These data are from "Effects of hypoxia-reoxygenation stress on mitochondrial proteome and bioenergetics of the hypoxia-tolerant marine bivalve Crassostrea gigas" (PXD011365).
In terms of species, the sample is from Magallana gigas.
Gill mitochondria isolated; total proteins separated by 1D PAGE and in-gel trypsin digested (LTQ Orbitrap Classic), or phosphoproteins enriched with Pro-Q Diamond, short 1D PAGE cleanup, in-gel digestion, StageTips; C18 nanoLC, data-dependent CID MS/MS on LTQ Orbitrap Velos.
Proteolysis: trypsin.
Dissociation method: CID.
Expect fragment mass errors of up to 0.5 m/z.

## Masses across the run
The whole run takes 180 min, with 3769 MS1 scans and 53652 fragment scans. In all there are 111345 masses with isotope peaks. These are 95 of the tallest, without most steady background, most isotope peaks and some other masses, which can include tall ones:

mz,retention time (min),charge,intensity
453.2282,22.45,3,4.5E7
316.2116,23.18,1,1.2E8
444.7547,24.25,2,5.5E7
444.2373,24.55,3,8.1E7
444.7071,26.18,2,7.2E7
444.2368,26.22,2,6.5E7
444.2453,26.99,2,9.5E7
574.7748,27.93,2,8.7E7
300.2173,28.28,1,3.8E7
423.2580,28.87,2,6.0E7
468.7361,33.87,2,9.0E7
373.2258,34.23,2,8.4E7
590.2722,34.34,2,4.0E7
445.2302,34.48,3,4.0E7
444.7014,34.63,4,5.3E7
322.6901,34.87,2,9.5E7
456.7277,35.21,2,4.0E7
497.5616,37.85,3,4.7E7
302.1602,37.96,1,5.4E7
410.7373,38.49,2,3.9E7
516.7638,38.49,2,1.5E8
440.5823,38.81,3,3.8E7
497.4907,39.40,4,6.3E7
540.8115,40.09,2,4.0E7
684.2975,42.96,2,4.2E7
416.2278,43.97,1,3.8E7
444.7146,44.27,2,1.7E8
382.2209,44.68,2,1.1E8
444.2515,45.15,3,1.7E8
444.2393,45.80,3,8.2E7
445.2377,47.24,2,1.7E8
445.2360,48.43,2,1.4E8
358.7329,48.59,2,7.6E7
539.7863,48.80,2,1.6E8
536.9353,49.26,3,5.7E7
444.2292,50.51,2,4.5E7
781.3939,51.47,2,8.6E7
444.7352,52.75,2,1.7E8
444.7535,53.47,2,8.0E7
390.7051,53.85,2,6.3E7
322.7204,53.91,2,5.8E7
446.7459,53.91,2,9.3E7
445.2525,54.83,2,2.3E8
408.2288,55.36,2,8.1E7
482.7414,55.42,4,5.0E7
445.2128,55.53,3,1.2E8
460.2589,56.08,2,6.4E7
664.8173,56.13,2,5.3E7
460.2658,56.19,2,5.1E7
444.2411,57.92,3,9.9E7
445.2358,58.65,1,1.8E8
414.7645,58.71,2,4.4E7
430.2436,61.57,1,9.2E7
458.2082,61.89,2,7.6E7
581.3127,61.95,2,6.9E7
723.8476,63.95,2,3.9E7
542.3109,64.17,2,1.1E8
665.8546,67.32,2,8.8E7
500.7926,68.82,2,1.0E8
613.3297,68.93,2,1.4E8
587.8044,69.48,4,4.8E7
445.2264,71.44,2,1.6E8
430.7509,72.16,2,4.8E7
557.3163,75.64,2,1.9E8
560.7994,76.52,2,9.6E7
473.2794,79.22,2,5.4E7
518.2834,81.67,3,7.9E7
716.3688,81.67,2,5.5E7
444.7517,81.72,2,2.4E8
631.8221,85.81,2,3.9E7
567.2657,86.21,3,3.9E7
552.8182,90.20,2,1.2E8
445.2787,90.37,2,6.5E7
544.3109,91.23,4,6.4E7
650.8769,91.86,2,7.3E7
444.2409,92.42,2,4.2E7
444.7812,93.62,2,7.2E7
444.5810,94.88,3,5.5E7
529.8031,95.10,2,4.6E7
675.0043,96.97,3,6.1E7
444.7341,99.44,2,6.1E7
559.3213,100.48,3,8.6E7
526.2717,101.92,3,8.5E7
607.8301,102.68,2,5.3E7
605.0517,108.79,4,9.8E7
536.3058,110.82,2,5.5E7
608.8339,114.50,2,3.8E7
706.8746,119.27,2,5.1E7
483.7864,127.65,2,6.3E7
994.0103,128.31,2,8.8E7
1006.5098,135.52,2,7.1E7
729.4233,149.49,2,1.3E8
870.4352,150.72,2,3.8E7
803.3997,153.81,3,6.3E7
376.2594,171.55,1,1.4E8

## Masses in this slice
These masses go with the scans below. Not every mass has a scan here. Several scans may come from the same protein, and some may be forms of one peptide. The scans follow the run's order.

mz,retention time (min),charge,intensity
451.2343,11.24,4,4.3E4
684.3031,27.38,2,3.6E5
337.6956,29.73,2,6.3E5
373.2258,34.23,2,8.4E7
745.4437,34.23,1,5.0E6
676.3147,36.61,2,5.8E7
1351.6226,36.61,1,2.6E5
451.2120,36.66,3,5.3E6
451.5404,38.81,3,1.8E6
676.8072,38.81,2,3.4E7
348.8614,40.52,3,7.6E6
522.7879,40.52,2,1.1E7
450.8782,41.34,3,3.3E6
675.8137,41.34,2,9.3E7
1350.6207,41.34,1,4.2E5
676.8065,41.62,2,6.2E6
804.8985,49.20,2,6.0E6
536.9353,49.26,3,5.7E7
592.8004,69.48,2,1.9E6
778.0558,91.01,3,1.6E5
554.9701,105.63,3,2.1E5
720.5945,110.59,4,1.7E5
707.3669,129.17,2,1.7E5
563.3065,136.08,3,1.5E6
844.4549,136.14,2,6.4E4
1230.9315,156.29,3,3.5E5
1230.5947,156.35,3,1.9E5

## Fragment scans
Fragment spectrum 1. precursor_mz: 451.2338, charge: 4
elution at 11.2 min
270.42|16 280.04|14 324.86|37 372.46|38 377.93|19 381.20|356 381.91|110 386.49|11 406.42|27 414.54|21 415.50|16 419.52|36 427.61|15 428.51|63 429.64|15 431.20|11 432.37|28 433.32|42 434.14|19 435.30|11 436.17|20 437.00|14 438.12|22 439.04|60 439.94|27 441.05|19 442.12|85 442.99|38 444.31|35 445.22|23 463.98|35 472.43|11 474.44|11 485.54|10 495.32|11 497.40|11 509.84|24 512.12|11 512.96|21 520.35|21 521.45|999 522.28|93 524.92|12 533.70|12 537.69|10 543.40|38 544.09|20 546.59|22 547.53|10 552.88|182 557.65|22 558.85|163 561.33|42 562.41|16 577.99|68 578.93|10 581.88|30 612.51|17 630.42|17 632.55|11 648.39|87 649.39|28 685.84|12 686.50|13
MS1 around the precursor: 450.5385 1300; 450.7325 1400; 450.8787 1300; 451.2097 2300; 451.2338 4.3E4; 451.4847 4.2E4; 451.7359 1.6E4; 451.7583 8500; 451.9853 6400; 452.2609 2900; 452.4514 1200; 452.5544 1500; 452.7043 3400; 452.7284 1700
Best match: RRPESQTADLSEREK (prob. 0.99)
Source protein: Septin-2 (CGI_10024245, K1PY30, Magallana gigas)
Marked peaks: b_9^2 at 521.45, y_6^2 at 381.20, b_14^3 at 552.88, y_5 at 648.39, b_10^2 at 577.99, y_4 at 561.33, b_8^2 at 463.98, y_5 M+1 at 649.39, y_3 at 432.37, y_4 M+1 at 562.41

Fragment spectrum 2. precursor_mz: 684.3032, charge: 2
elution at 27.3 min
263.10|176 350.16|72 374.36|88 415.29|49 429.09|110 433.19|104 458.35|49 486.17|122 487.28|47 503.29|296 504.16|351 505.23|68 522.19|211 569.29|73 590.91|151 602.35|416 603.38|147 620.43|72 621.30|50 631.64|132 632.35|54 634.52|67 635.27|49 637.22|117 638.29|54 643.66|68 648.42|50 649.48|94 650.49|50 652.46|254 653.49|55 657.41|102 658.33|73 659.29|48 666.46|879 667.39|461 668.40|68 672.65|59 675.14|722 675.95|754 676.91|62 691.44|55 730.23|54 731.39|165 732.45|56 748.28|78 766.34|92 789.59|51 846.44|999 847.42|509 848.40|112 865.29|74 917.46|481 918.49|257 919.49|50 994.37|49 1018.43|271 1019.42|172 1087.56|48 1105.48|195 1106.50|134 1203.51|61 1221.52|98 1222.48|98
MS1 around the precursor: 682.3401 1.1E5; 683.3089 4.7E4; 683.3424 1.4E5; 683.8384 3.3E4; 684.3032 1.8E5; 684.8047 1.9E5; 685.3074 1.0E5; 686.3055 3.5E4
Best match: M(ox)DSTAN(deam)EVEQVK (prob. 0.99)
Source protein: Protein disulfide-isomerase (A0A8W8IB15, Magallana gigas)
Marked peaks: y_7 at 846.44, p-H2O^2 at 675.14, y_7 M+1 at 847.42, y_8 at 917.46, y_5 at 602.35, b_5-H2O at 504.16, y_4 at 503.29, y_9 at 1018.43, y_8 M+1 at 918.49, b_5 at 522.19, y_10 at 1105.48, b_2 at 263.10, y_9 M+1 at 1019.42, y_6 at 731.39, y_5 M+1 at 603.38, y_10 M+1 at 1106.50, y_4-NH3 at 486.17, b_6 at 637.22, b_4-H2O at 433.19, b_11 at 1221.52, b_7 at 766.34, y_3 at 374.36, b_7-H2O at 748.28, b_8 at 865.29, b_3 at 350.16, b_5-H2O M+1 at 505.23, y_6 M+1 at 732.45, b_6 M+1 at 638.29, b_9 at 994.37, y_10-H2O at 1087.56, y_4-NH3 M+1 at 487.28

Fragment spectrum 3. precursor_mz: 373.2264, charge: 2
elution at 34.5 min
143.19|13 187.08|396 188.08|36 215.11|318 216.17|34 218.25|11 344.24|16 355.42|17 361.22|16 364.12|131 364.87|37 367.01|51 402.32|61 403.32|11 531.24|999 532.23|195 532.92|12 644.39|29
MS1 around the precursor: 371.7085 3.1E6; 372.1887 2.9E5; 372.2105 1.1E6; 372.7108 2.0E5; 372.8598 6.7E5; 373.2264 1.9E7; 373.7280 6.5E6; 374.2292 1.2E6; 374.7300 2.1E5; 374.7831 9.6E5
Best match: TLEALAK (prob. 0.99)
Source protein: Protein disulfide-isomerase (A0A8W8IB15, Magallana gigas)
Marked peaks: y_5 at 531.24, a_2 at 187.08, b_2 at 215.11, y_5 M+1 at 532.23, p-H2O^2 at 364.12, y_4 at 402.32, y_6 at 644.39, b_3 at 344.24, y_2 at 218.25, y_4 M+1 at 403.32

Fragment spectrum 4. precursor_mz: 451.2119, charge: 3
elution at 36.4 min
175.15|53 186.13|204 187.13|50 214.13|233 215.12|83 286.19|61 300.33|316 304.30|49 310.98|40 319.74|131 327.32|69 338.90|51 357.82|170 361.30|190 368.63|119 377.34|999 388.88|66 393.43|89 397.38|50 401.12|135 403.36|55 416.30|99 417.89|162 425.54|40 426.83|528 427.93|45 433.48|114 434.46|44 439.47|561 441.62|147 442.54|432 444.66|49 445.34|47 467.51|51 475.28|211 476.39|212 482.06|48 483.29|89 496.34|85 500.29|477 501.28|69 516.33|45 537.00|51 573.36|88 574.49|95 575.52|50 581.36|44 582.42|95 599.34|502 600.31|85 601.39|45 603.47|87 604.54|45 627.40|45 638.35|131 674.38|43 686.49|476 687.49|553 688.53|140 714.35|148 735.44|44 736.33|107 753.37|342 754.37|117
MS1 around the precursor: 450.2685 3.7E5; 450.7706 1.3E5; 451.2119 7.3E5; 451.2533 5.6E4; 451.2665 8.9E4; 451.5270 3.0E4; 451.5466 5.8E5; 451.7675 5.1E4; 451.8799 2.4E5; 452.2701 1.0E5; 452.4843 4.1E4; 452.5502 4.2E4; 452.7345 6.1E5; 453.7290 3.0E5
Best match: GSQQVVDYNGER (prob. 0.99)
Source protein: Protein disulfide-isomerase (A0A8W8IB15, Magallana gigas)
Marked peaks: y_6^2 at 377.34, b_8^2 at 439.47, y_7^2 at 426.83, b_6 at 599.34, b_5 at 500.29, y_6 at 753.37, b_6^2 at 300.33, y_8^2 at 476.39, y_4 at 475.28, y_3 at 361.30, b_7^2 at 357.82, y_7-H2O^2 at 417.89, b_7 at 714.35, b_4 at 401.12, y_5 at 638.35, y_5^2 at 319.74, y_6 M+1 at 754.37, y_6-NH3 at 736.33, b_5-NH3 at 483.29, b_9^2 at 496.34, b_6 M+1 at 600.31, b_5 M+1 at 501.28, y_2-H2O at 286.19, y_1 at 175.15, y_2 at 304.30, b_6-H2O at 581.36

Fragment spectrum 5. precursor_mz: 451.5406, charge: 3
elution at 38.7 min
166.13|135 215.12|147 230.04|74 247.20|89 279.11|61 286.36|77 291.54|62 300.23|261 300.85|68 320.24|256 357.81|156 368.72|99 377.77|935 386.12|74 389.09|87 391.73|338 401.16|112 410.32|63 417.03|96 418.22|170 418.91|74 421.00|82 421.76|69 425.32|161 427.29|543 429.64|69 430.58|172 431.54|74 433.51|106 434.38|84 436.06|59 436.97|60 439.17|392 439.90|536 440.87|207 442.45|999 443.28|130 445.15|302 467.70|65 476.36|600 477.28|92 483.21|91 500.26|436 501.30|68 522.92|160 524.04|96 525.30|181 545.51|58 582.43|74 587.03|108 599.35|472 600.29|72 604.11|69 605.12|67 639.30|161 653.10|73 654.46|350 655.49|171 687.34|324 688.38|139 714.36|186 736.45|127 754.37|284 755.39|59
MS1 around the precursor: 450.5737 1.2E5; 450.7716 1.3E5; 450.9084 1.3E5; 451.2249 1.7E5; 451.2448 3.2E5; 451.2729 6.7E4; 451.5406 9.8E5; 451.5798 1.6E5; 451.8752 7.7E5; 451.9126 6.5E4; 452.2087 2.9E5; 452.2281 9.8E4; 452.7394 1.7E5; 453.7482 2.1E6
Relative to scan 4, this peptide measures about 0.99 Da heavier. Recurring here: scan 4's b_6, b_6^2, b_7, b_7^2, b_8^2, y_5^2, y_6^2 and y_7^2.
Best match: GSQQVVDYN(deam)GER (prob. 0.98)
Source protein: Protein disulfide-isomerase (A0A8W8IB15, Magallana gigas)
Marked peaks: y_6^2 at 377.77, y_4 at 476.36, y_7^2 at 427.29, b_6 at 599.35, b_5 at 500.26, b_8^2 at 439.17, y_6 at 754.37, b_6^2 at 300.23, y_5^2 at 320.24, b_7 at 714.36, b_10^2 at 525.30, y_5 at 639.30, b_7^2 at 357.81, b_4 at 401.16, y_4 M+1 at 477.28, b_5-NH3 at 483.21, b_6 M+1 at 600.29, b_5 M+1 at 501.30, y_8-H2O^2 at 467.70, y_6 M+1 at 755.39

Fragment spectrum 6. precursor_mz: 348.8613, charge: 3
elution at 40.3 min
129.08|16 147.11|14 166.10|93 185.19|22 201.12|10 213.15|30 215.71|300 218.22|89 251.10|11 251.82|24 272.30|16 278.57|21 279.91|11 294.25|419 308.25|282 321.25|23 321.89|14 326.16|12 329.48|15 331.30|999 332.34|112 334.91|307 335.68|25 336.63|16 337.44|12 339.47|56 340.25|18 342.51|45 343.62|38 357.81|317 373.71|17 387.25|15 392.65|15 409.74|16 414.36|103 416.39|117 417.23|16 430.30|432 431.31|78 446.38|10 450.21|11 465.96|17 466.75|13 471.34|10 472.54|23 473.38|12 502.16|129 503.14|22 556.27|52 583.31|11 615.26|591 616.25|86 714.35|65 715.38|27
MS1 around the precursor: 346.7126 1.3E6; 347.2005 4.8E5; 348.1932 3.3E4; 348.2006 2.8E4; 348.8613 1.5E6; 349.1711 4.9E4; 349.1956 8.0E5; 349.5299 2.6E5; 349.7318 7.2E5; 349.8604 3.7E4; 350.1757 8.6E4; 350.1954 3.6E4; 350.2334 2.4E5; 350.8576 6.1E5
Best match: DRDDLVIAK (prob. 0.99)
Source protein: Protein disulfide-isomerase (A0A8W8IB15, Magallana gigas)
Marked peaks: y_3 at 331.30, b_5 at 615.26, y_4 at 430.30, b_6^2 at 357.81, y_4^2 at 215.71, b_5^2 at 308.25, b_4 at 502.16, b_7^2 at 414.36, y_3^2 at 166.10, y_2 at 218.22, b_5 M+1 at 616.25, y_4 M+1 at 431.31, b_6 at 714.35, b_6 M+1 at 715.38, b_4^2 at 251.82, b_4 M+1 at 503.14

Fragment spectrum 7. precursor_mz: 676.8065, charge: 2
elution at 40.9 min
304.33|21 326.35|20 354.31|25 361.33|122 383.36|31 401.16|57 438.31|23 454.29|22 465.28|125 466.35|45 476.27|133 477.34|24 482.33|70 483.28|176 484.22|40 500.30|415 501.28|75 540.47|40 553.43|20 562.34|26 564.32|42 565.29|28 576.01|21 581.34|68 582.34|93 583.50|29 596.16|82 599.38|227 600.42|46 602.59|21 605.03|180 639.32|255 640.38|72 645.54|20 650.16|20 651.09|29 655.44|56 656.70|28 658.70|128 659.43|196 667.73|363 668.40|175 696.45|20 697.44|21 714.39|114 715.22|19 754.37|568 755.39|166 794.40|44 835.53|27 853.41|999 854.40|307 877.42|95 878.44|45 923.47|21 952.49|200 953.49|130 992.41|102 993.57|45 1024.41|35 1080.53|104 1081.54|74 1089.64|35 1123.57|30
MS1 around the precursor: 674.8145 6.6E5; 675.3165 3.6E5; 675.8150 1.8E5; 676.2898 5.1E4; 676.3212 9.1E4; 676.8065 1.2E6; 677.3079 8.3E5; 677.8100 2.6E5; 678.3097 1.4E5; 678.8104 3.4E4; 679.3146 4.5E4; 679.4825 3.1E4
Same neutral mass as scan 5, at another charge, but 2 min later. The peaks in common include scan 5's b_4, b_5, b_6, b_7, y_4, y_5 and y_6.
Best match: GSQQVVDYN(deam)GER (prob. 0.99)
Source protein: Protein disulfide-isomerase (A0A8W8IB15, Magallana gigas)
Marked peaks: y_7 at 853.41, y_6 at 754.37, b_5 at 500.30, p-H2O^2 at 667.73, y_7 M+1 at 854.40, y_5 at 639.32, b_6 at 599.38, y_8 at 952.49, y_10^2 at 605.03, b_5-NH3 at 483.28, y_6 M+1 at 755.39, y_4 at 476.27, y_8 M+1 at 953.49, y_3 at 361.33, b_7 at 714.39, y_9 at 1080.53, b_9 at 992.41, b_8 at 877.42, b_6-NH3 at 582.34, b_5 M+1 at 501.28, y_9 M+1 at 1081.54, y_5 M+1 at 640.38, b_5-H2O at 482.33, b_6-H2O at 581.34, b_4 at 401.16, b_6 M+1 at 600.42, b_9 M+1 at 993.57, b_8 M+1 at 878.44, b_5-NH3 M+1 at 484.22, b_4-H2O at 383.36, b_6-NH3 M+1 at 583.50, y_4 M+1 at 477.34, b_7-NH3 at 697.44, y_2 at 304.33, b_7-H2O at 696.45, b_7 M+1 at 715.22

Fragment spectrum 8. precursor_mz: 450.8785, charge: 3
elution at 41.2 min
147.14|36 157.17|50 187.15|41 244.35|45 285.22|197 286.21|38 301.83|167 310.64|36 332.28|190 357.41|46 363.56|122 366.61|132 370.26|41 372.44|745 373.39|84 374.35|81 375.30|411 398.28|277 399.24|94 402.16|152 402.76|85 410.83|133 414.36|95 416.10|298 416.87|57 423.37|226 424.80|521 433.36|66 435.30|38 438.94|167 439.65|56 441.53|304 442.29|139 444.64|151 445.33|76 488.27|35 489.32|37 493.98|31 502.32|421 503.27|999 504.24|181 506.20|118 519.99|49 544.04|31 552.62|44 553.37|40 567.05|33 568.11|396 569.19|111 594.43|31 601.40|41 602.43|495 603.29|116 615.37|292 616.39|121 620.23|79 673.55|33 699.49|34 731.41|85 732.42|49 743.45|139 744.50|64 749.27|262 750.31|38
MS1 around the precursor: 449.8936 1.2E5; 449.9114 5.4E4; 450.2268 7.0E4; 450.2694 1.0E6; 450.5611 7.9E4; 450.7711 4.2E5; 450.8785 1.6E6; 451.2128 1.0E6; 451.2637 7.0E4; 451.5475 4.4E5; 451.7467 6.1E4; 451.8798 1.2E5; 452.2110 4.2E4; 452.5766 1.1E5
Against scan 2, the neutral mass is about 16.98 Da lighter. The peaks in common include scan 2's y_4, y_5 and y_6. Moved by the same mass: that scan's b_6 to 620.23, b_7 to 749.27.
Best match: MDSTANEVEQVK (prob. 0.99)
Source protein: Protein disulfide-isomerase (A0A8W8IB15, Magallana gigas)
Marked peaks: y_4 at 503.27, b_8^2 at 424.80, y_5 at 602.43, b_7^2 at 375.30, b_7 at 749.27, y_7^2 at 423.37, y_4 M+1 at 504.24, y_5^2 or b_6-H2O^2 at 301.83, b_5 at 506.20, y_5 M+1 at 603.29, y_7-H2O^2 at 414.36, y_6 at 731.41, b_6 at 620.23, y_6 M+1 at 732.42, b_4 at 435.30, b_7 M+1 at 750.31, y_1 at 147.14, b_6^2 at 310.64, b_5-H2O at 488.27

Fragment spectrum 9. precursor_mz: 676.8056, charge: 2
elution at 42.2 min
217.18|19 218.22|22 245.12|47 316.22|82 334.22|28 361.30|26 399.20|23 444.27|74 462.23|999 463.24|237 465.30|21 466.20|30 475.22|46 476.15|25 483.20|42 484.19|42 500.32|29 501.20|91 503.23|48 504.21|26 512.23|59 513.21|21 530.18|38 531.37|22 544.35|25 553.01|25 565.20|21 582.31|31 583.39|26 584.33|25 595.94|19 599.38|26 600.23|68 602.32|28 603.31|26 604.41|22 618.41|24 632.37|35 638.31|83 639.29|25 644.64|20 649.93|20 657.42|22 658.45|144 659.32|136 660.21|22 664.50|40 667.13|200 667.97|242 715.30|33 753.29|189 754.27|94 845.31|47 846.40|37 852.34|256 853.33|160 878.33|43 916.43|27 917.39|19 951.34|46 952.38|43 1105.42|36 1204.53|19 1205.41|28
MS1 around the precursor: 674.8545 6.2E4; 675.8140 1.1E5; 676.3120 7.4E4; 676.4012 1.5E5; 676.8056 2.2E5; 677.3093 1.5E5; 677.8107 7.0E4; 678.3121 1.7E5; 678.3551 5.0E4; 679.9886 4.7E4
Relative to scan 4, the neutral mass is about 0.98 Da heavier. The peaks in common include that scan's y_3, y_4, y_5 and y_6.
Best match: GSQ(deam)QVVDYNGER (prob. 0.60); alternatively GSQQ(deam)VVDYNGER (prob. 0.35)
Source protein: Protein disulfide-isomerase (A0A8W8IB15, Magallana gigas)
Marked peaks under the best match: y_7 at 852.34, p-H2O^2 at 667.97, y_6 at 753.29, y_7 M+1 at 853.33, y_6 M+1 at 754.27, b_5 at 501.20, y_5 at 638.31, b_6 at 600.23, y_4 at 475.22, y_8 at 951.34, b_8 at 878.33, b_5-NH3 at 484.19, b_5-H2O at 483.20, b_7 at 715.30, b_6-H2O at 582.31, y_3 at 361.30, y_5 M+1 at 639.29

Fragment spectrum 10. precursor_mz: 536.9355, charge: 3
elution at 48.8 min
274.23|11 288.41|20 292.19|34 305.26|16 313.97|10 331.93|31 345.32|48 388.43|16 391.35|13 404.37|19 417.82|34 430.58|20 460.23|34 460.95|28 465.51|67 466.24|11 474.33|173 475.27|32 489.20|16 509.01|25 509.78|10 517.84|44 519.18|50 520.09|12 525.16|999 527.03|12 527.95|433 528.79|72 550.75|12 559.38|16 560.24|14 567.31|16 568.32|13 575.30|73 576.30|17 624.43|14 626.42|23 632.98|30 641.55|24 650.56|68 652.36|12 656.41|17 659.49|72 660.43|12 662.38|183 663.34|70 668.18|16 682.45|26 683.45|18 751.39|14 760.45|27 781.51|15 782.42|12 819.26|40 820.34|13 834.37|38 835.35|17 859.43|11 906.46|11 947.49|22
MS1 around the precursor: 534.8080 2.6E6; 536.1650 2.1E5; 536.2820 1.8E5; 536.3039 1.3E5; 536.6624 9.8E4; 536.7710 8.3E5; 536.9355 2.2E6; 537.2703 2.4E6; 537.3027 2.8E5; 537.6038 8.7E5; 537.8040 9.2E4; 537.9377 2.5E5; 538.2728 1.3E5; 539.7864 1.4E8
Best match: YKPDTNDLSTEAVR (prob. 0.99)
Source protein: Protein disulfide-isomerase (A0A8W8IB15, Magallana gigas)
Marked peaks: y_6 at 662.38, y_4 at 474.33, y_5 at 575.30, y_6 M+1 at 663.34, y_3 at 345.32, b_9^2 at 517.84, b_7 at 834.37, b_7^2 at 417.82, b_2 at 292.19, y_4 M+1 at 475.27, b_11^2 at 632.98, b_8 at 947.49, b_7 M+1 at 835.35, y_5 M+1 at 576.30

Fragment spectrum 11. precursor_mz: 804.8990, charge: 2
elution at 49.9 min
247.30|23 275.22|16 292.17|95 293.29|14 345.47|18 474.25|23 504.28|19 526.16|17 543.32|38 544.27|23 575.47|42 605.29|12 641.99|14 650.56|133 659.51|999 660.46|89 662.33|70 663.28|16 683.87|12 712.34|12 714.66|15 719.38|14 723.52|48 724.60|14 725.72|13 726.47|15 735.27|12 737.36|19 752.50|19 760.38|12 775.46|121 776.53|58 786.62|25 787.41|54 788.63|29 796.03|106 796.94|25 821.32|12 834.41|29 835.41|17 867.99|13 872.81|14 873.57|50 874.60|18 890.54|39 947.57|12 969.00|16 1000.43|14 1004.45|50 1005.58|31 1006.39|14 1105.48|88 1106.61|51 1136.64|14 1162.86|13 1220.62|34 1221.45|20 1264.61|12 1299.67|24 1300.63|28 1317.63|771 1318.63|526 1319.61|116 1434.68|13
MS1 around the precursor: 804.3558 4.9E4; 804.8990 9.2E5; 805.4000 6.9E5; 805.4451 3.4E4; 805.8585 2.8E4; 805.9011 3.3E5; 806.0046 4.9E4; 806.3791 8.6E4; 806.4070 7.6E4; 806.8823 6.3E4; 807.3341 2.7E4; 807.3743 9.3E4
The same neutral mass as scan 10, at another charge. Shared peaks include scan 10's b_2, b_7, y_4, y_5 and y_6.
Best match: YKPDTNDLSTEAVR (prob. 0.99)
Source protein: Protein disulfide-isomerase (A0A8W8IB15, Magallana gigas)
Marked peaks: y_12^2 at 659.51, y_12 at 1317.63, y_12 M+1 at 1318.63, y_12-H2O^2 at 650.56, y_7 at 775.46, p-H2O^2 at 796.03, b_2 at 292.17, y_10 at 1105.48, y_6 at 662.33, y_7 M+1 at 776.53, y_10 M+1 at 1106.61, y_9 at 1004.45, y_8-NH3 at 873.57, y_13^2 at 723.52, y_5 at 575.47, y_8 at 890.54, y_11 at 1220.62, y_9 M+1 at 1005.58, b_7 at 834.41, y_12-NH3 at 1300.63, y_12-H2O at 1299.67, y_4 at 474.25, y_11 M+1 at 1221.45, y_8-NH3 M+1 at 874.60, b_7 M+1 at 835.41, y_6 M+1 at 663.28, b_13 at 1434.68, b_11 at 1264.61

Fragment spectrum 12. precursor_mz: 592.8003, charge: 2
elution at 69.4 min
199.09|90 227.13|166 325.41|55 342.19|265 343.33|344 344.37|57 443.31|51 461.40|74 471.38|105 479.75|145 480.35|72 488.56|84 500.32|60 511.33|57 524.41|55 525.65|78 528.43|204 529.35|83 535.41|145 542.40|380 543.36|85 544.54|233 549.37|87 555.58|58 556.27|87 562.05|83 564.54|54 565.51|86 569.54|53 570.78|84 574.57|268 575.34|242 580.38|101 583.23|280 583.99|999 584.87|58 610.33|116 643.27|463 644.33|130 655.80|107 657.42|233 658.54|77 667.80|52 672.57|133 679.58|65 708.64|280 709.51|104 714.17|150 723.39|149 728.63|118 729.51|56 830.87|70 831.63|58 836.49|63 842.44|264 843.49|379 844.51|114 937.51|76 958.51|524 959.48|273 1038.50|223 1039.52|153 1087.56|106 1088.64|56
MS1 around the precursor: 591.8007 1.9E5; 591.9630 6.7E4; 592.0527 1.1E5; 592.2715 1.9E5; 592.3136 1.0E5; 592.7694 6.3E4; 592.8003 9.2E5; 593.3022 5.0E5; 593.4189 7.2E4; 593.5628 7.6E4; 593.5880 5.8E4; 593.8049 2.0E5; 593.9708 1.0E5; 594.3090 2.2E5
Best match: PEDWDAKPVK (prob. 0.99)
Source protein: Protein disulfide-isomerase (A0A8W8IB15, Magallana gigas)
Marked peaks: p-H2O^2 at 583.99, y_8 at 958.51, b_5 at 643.27, y_5 at 542.40, y_7 at 843.49, y_3 at 343.33, y_8 M+1 at 959.48, b_3 at 342.19, b_7 at 842.44, y_6 at 657.42, y_9^2 at 544.54, b_9 at 1038.50, b_2 at 227.13, b_9 M+1 at 1039.52, b_6 at 714.17, y_8^2 at 479.75, b_5 M+1 at 644.33, y_7 M+1 at 844.51, y_9 at 1087.56, y_4 at 471.38, a_2 at 199.09, y_5 M+1 at 543.36, y_6 M+1 at 658.54, a_4 at 500.32, y_9 M+1 at 1088.64, y_5-H2O at 524.41

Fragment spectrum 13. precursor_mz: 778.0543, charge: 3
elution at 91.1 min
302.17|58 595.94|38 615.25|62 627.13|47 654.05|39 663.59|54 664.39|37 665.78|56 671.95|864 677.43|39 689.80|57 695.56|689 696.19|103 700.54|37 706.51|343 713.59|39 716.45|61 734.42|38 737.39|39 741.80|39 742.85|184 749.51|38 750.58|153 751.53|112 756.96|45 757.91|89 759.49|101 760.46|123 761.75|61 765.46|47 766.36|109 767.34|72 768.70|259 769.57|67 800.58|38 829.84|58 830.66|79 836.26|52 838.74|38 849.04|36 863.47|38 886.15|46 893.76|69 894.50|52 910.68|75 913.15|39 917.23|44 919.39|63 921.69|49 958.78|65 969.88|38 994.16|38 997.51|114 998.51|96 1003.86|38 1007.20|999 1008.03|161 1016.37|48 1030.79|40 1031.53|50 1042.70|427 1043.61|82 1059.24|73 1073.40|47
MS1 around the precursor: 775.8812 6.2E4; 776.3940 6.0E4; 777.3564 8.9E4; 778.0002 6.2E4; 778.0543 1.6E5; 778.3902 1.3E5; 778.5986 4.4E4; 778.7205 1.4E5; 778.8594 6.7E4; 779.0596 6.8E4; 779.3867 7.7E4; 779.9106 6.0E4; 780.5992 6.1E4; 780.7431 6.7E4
Best match: FTAPEQSGYVGFANLPNQVHR (prob. 0.99)
Source protein: Septin-2 (CGI_10024245, K1PY30, Magallana gigas)
Marked peaks: y_18^2 at 1007.20, y_18^3 at 671.95, y_19^3 at 695.56, y_19^2 at 1042.70, y_6 at 750.58, y_13^2 at 757.91, b_3-H2O at 302.17, y_7 at 863.47

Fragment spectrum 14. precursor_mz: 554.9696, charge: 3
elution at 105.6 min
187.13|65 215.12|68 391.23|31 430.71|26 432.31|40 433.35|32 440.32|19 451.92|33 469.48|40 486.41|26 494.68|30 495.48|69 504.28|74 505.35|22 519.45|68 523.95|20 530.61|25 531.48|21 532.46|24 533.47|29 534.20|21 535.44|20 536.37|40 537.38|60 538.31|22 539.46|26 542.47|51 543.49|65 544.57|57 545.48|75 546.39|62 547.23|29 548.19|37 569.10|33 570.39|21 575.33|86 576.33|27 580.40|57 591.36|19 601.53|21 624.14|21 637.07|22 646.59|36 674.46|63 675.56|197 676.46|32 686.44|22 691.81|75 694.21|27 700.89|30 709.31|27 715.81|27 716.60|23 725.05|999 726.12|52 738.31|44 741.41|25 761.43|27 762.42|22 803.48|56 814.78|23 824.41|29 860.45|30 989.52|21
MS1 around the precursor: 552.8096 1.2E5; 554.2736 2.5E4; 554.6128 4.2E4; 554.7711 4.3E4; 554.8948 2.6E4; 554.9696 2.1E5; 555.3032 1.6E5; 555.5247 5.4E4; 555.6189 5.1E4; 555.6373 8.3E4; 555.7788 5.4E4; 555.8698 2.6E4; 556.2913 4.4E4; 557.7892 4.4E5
Best match: TLVGKN(deam)FVEVALDEK (prob. 0.95)
Source protein: Protein disulfide-isomerase (A0A8W8IB15, Magallana gigas)
Marked peaks: y_13^2 at 725.05, y_12^2 at 675.56, y_5 at 575.33, y_4 at 504.28, b_2 at 215.12, a_2 at 187.13, y_6 at 674.46, b_11^2 at 580.40, y_7 at 803.48, y_3 at 391.23, b_8 at 860.45, b_7 at 761.43, y_5 M+1 at 576.33, y_4 M+1 at 505.35, b_9 at 989.52

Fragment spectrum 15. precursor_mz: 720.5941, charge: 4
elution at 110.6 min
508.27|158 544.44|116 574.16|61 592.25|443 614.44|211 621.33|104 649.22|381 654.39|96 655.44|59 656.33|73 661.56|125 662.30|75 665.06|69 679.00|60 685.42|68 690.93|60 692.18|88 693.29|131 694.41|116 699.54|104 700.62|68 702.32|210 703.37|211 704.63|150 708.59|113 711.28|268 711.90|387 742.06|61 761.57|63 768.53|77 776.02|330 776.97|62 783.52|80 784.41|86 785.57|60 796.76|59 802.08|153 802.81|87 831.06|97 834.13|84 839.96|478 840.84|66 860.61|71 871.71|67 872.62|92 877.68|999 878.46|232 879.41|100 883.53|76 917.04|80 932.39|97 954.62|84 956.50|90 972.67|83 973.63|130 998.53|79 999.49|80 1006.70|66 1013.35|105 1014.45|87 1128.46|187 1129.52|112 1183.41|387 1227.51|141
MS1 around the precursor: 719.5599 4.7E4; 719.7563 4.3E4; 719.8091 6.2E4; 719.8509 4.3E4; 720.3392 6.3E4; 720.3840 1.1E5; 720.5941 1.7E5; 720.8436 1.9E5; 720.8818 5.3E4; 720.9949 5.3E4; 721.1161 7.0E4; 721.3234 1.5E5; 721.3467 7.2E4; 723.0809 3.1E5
Best match: TMLITHM(ox)QDLQEVTQEVHYENFR via the M+1 peak (prob. 0.30); alternatively TM(ox)LITHMQDLQEVTQEVHYENFR via the M+1 peak (prob. 0.15)
Source protein: Septin-2 (CGI_10024245, K1PY30, Magallana gigas), if the peptide is right
Marked peaks under the best match: y_13^2 at 839.96, y_12^2 at 776.02, y_11^2 or y_5-NH3 at 711.28, b_9^2 at 544.44, b_17-H2O^2 at 998.53, b_11^2 at 665.06

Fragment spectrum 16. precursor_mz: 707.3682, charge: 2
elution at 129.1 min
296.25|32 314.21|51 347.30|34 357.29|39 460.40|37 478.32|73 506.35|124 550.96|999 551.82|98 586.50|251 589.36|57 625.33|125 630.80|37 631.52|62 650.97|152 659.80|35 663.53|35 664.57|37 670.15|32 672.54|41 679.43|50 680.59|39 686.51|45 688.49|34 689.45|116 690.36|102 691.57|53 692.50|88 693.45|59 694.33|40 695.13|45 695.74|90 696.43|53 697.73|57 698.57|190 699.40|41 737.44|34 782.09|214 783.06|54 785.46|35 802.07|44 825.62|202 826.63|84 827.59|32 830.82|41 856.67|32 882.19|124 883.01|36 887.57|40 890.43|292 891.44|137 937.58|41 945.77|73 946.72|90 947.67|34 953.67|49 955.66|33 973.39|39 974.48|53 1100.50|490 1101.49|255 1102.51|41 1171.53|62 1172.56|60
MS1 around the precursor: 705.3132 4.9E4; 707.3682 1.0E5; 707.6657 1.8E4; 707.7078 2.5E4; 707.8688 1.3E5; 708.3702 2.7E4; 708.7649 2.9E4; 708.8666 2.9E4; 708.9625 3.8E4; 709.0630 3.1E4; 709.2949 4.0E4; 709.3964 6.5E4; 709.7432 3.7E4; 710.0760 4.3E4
Best match: Q(deam)LAPIWDELAEK (prob. 0.98)
Source protein: Protein disulfide-isomerase (A0A8W8IB15, Magallana gigas)
Marked peaks: y_9^2 at 550.96, y_9 at 1100.50, y_7 at 890.43, y_9 M+1 at 1101.49, y_10^2 at 586.50, b_7 at 825.62, p-H2O^2 at 698.57, y_7 M+1 at 891.44, b_5-H2O at 506.35, b_6-H2O at 692.50, b_7 M+1 at 826.63, y_10 at 1171.53, y_5 at 589.36, b_3 at 314.21, y_4 at 460.40, y_3 at 347.30, b_3-H2O at 296.25

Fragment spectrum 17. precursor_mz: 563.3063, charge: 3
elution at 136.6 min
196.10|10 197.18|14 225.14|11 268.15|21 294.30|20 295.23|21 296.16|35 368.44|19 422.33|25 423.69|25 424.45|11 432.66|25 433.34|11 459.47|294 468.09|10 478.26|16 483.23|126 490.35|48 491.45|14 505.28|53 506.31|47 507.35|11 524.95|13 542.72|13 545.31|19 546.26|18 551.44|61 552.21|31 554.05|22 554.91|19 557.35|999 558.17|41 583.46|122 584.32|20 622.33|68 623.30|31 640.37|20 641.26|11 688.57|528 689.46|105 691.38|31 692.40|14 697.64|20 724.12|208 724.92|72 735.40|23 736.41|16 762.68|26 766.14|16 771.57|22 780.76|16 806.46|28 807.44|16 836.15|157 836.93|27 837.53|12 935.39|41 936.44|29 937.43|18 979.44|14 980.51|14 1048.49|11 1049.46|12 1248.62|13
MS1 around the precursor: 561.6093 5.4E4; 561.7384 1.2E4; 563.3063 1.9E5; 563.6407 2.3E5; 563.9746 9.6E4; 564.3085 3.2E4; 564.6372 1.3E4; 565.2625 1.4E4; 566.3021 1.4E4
Best match: QLAPIWDELAEKFK (prob. 0.99)
Source protein: Protein disulfide-isomerase (A0A8W8IB15, Magallana gigas)
Marked peaks: p-H2O^3 at 557.35, y_11^2 at 688.57, y_11^3 at 459.47, y_12^2 at 724.12, y_12^3 at 483.23, y_9^2 at 583.46, y_5 at 622.33, y_4 at 551.44, b_5-H2O at 505.28, y_8^2 at 490.35, b_3-NH3 at 296.16, y_5 M+1 at 623.30, b_6-H2O at 691.38, b_7-H2O at 806.46, b_13-H2O^2 at 762.68, y_3 at 422.33, y_7^2 at 432.66, y_6 at 735.40, b_3-H2O at 295.23, b_7-H2O M+1 at 807.44, b_6-H2O M+1 at 692.40

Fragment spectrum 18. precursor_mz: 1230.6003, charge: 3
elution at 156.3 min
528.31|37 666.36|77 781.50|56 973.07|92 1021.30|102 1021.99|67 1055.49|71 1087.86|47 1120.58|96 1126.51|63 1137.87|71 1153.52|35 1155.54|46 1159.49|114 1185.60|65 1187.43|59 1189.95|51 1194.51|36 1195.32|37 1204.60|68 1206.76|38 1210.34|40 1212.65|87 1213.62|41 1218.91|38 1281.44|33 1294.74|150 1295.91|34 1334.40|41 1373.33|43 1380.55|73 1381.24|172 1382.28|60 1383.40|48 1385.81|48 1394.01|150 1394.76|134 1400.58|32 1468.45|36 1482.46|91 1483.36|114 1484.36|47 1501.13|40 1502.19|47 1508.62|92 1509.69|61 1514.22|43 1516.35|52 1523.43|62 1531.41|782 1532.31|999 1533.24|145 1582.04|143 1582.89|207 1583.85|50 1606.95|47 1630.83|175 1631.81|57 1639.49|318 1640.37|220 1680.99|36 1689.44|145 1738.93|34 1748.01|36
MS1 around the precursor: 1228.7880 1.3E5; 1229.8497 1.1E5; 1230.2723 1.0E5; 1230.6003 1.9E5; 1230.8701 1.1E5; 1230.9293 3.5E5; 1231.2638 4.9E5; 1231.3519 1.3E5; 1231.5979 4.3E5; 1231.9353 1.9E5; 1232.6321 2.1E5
Best match: LTVVDTPGFGDSLNSQDC(cam)FKPIIQYIDSQFER (prob. 0.90)
Source protein: Septin-2 (CGI_10024245, K1PY30, Magallana gigas)
Marked peaks: y_26^2 at 1531.41, y_28^2 at 1639.49, y_21^2 at 1294.74, y_27^2 at 1582.04, y_30^3 at 1159.49, y_26^3 or y_16-H2O^2 at 1021.30, y_29-H2O^3 or y_29-NH3^3 at 1120.58, y_12 at 1508.62, y_25^2 at 1482.46, y_5 at 666.36, y_18^2 at 1137.87, y_9 at 1185.60, y_12 M+1 at 1509.69, y_6 at 781.50, b_5 at 528.31, y_19^2 at 1194.51

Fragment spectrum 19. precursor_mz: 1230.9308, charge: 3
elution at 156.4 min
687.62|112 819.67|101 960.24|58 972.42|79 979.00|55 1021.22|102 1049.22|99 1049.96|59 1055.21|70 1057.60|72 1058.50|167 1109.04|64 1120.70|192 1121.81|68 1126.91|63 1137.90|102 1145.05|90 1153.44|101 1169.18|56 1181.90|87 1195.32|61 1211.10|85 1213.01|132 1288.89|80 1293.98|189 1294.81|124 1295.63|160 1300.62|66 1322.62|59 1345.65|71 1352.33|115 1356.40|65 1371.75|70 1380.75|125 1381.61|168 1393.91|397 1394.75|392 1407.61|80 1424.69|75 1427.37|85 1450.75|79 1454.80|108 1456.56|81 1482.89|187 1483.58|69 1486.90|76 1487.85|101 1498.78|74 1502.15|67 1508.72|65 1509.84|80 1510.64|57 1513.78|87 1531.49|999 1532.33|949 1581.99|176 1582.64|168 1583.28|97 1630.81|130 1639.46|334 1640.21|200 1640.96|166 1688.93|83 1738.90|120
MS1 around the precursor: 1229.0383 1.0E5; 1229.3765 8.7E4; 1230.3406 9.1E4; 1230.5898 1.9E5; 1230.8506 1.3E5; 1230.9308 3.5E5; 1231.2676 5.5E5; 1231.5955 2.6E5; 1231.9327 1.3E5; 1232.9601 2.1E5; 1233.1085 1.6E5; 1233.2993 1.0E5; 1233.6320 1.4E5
Best match: LTVVDTPGFGDSLNSQDC(cam)FKPIIQYIDSQFER via the M+1 peak (prob. 0.70); alternatively LTVVDTPGFGDSLNSQDC(cam)FKPIIQYIDSQ(deam)FER (prob. 0.05)
Source protein: Septin-2 (CGI_10024245, K1PY30, Magallana gigas), if the peptide is right
Marked peaks under the best match: y_26^2 at 1531.49, y_28^2 at 1639.46, y_25^2 at 1482.89, y_27^2 at 1581.99, y_23^2 at 1380.75, y_22^2 at 1352.33, y_16-H2O^2 or y_26^3 at 1021.22, y_18^2 at 1137.90, y_29^2 at 1688.93, y_15^2 at 972.42, y_8 at 1057.60, y_23-H2O^2 at 1371.75, y_12 at 1508.72

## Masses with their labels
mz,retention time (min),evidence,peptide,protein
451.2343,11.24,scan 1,RRPESQTADLSEREK,Septin-2 (K1PY30)
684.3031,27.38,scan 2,M(ox)DSTAN(deam)EVEQVK,Protein disulfide-isomerase (A0A8W8IB15)
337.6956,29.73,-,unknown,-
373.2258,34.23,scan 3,TLEALAK,Protein disulfide-isomerase (A0A8W8IB15)
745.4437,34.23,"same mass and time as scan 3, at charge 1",TLEALAK,Protein disulfide-isomerase (A0A8W8IB15)
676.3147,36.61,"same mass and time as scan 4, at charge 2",GSQQVVDYNGER,Protein disulfide-isomerase (A0A8W8IB15)
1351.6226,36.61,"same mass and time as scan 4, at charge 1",GSQQVVDYNGER,Protein disulfide-isomerase (A0A8W8IB15)
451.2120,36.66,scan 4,GSQQVVDYNGER,Protein disulfide-isomerase (A0A8W8IB15)
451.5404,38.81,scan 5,GSQQVVDYN(deam)GER,Protein disulfide-isomerase (A0A8W8IB15)
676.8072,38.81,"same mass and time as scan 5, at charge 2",GSQQVVDYN(deam)GER,Protein disulfide-isomerase (A0A8W8IB15)
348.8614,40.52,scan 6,DRDDLVIAK,Protein disulfide-isomerase (A0A8W8IB15)
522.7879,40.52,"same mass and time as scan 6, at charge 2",DRDDLVIAK,Protein disulfide-isomerase (A0A8W8IB15)
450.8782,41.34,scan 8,MDSTANEVEQVK,Protein disulfide-isomerase (A0A8W8IB15)
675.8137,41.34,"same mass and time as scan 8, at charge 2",MDSTANEVEQVK,Protein disulfide-isomerase (A0A8W8IB15)
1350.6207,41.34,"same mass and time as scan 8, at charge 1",MDSTANEVEQVK,Protein disulfide-isomerase (A0A8W8IB15)
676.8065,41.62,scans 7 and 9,GSQQVVDYN(deam)GER,Protein disulfide-isomerase (A0A8W8IB15)
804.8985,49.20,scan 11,YKPDTNDLSTEAVR,Protein disulfide-isomerase (A0A8W8IB15)
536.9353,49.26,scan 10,YKPDTNDLSTEAVR,Protein disulfide-isomerase (A0A8W8IB15)
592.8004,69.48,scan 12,PEDWDAKPVK,Protein disulfide-isomerase (A0A8W8IB15)
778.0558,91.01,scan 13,FTAPEQSGYVGFANLPNQVHR,Septin-2 (K1PY30)
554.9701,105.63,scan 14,TLVGKN(deam)FVEVALDEK,Protein disulfide-isomerase (A0A8W8IB15)
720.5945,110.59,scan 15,TMLITHM(ox)QDLQEVTQEVHYENFR via the M+1 peak (only a guess),"Septin-2 (K1PY30), if the peptide is right"
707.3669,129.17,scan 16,Q(deam)LAPIWDELAEK,Protein disulfide-isomerase (A0A8W8IB15)
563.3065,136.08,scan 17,QLAPIWDELAEKFK,Protein disulfide-isomerase (A0A8W8IB15)
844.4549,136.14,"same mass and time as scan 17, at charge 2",QLAPIWDELAEKFK,Protein disulfide-isomerase (A0A8W8IB15)
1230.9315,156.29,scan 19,LTVVDTPGFGDSLNSQDC(cam)FKPIIQYIDSQFER via the M+1 peak (uncertain),"Septin-2 (K1PY30), if the peptide is right"
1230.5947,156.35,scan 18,LTVVDTPGFGDSLNSQDC(cam)FKPIIQYIDSQFER,Septin-2 (K1PY30)

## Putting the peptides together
- Scans 1, 13 and 18: 3 peptides of Septin-2 (CGI_10024245, K1PY30, Magallana gigas). These scans cover residues 260-280, 348-379 and 568-582 of its 661 residues. Scans 15 and 19 may belong here too.
- Scans 2, 3, 4, 5, 6, 7, 8, 9, 10, 11, 12, 14, 16 and 17: 9 peptides of Protein disulfide-isomerase (A0A8W8IB15, Magallana gigas). These scans cover residues 322-335, 356-380, 397-431 and 444-462 of its 495 residues.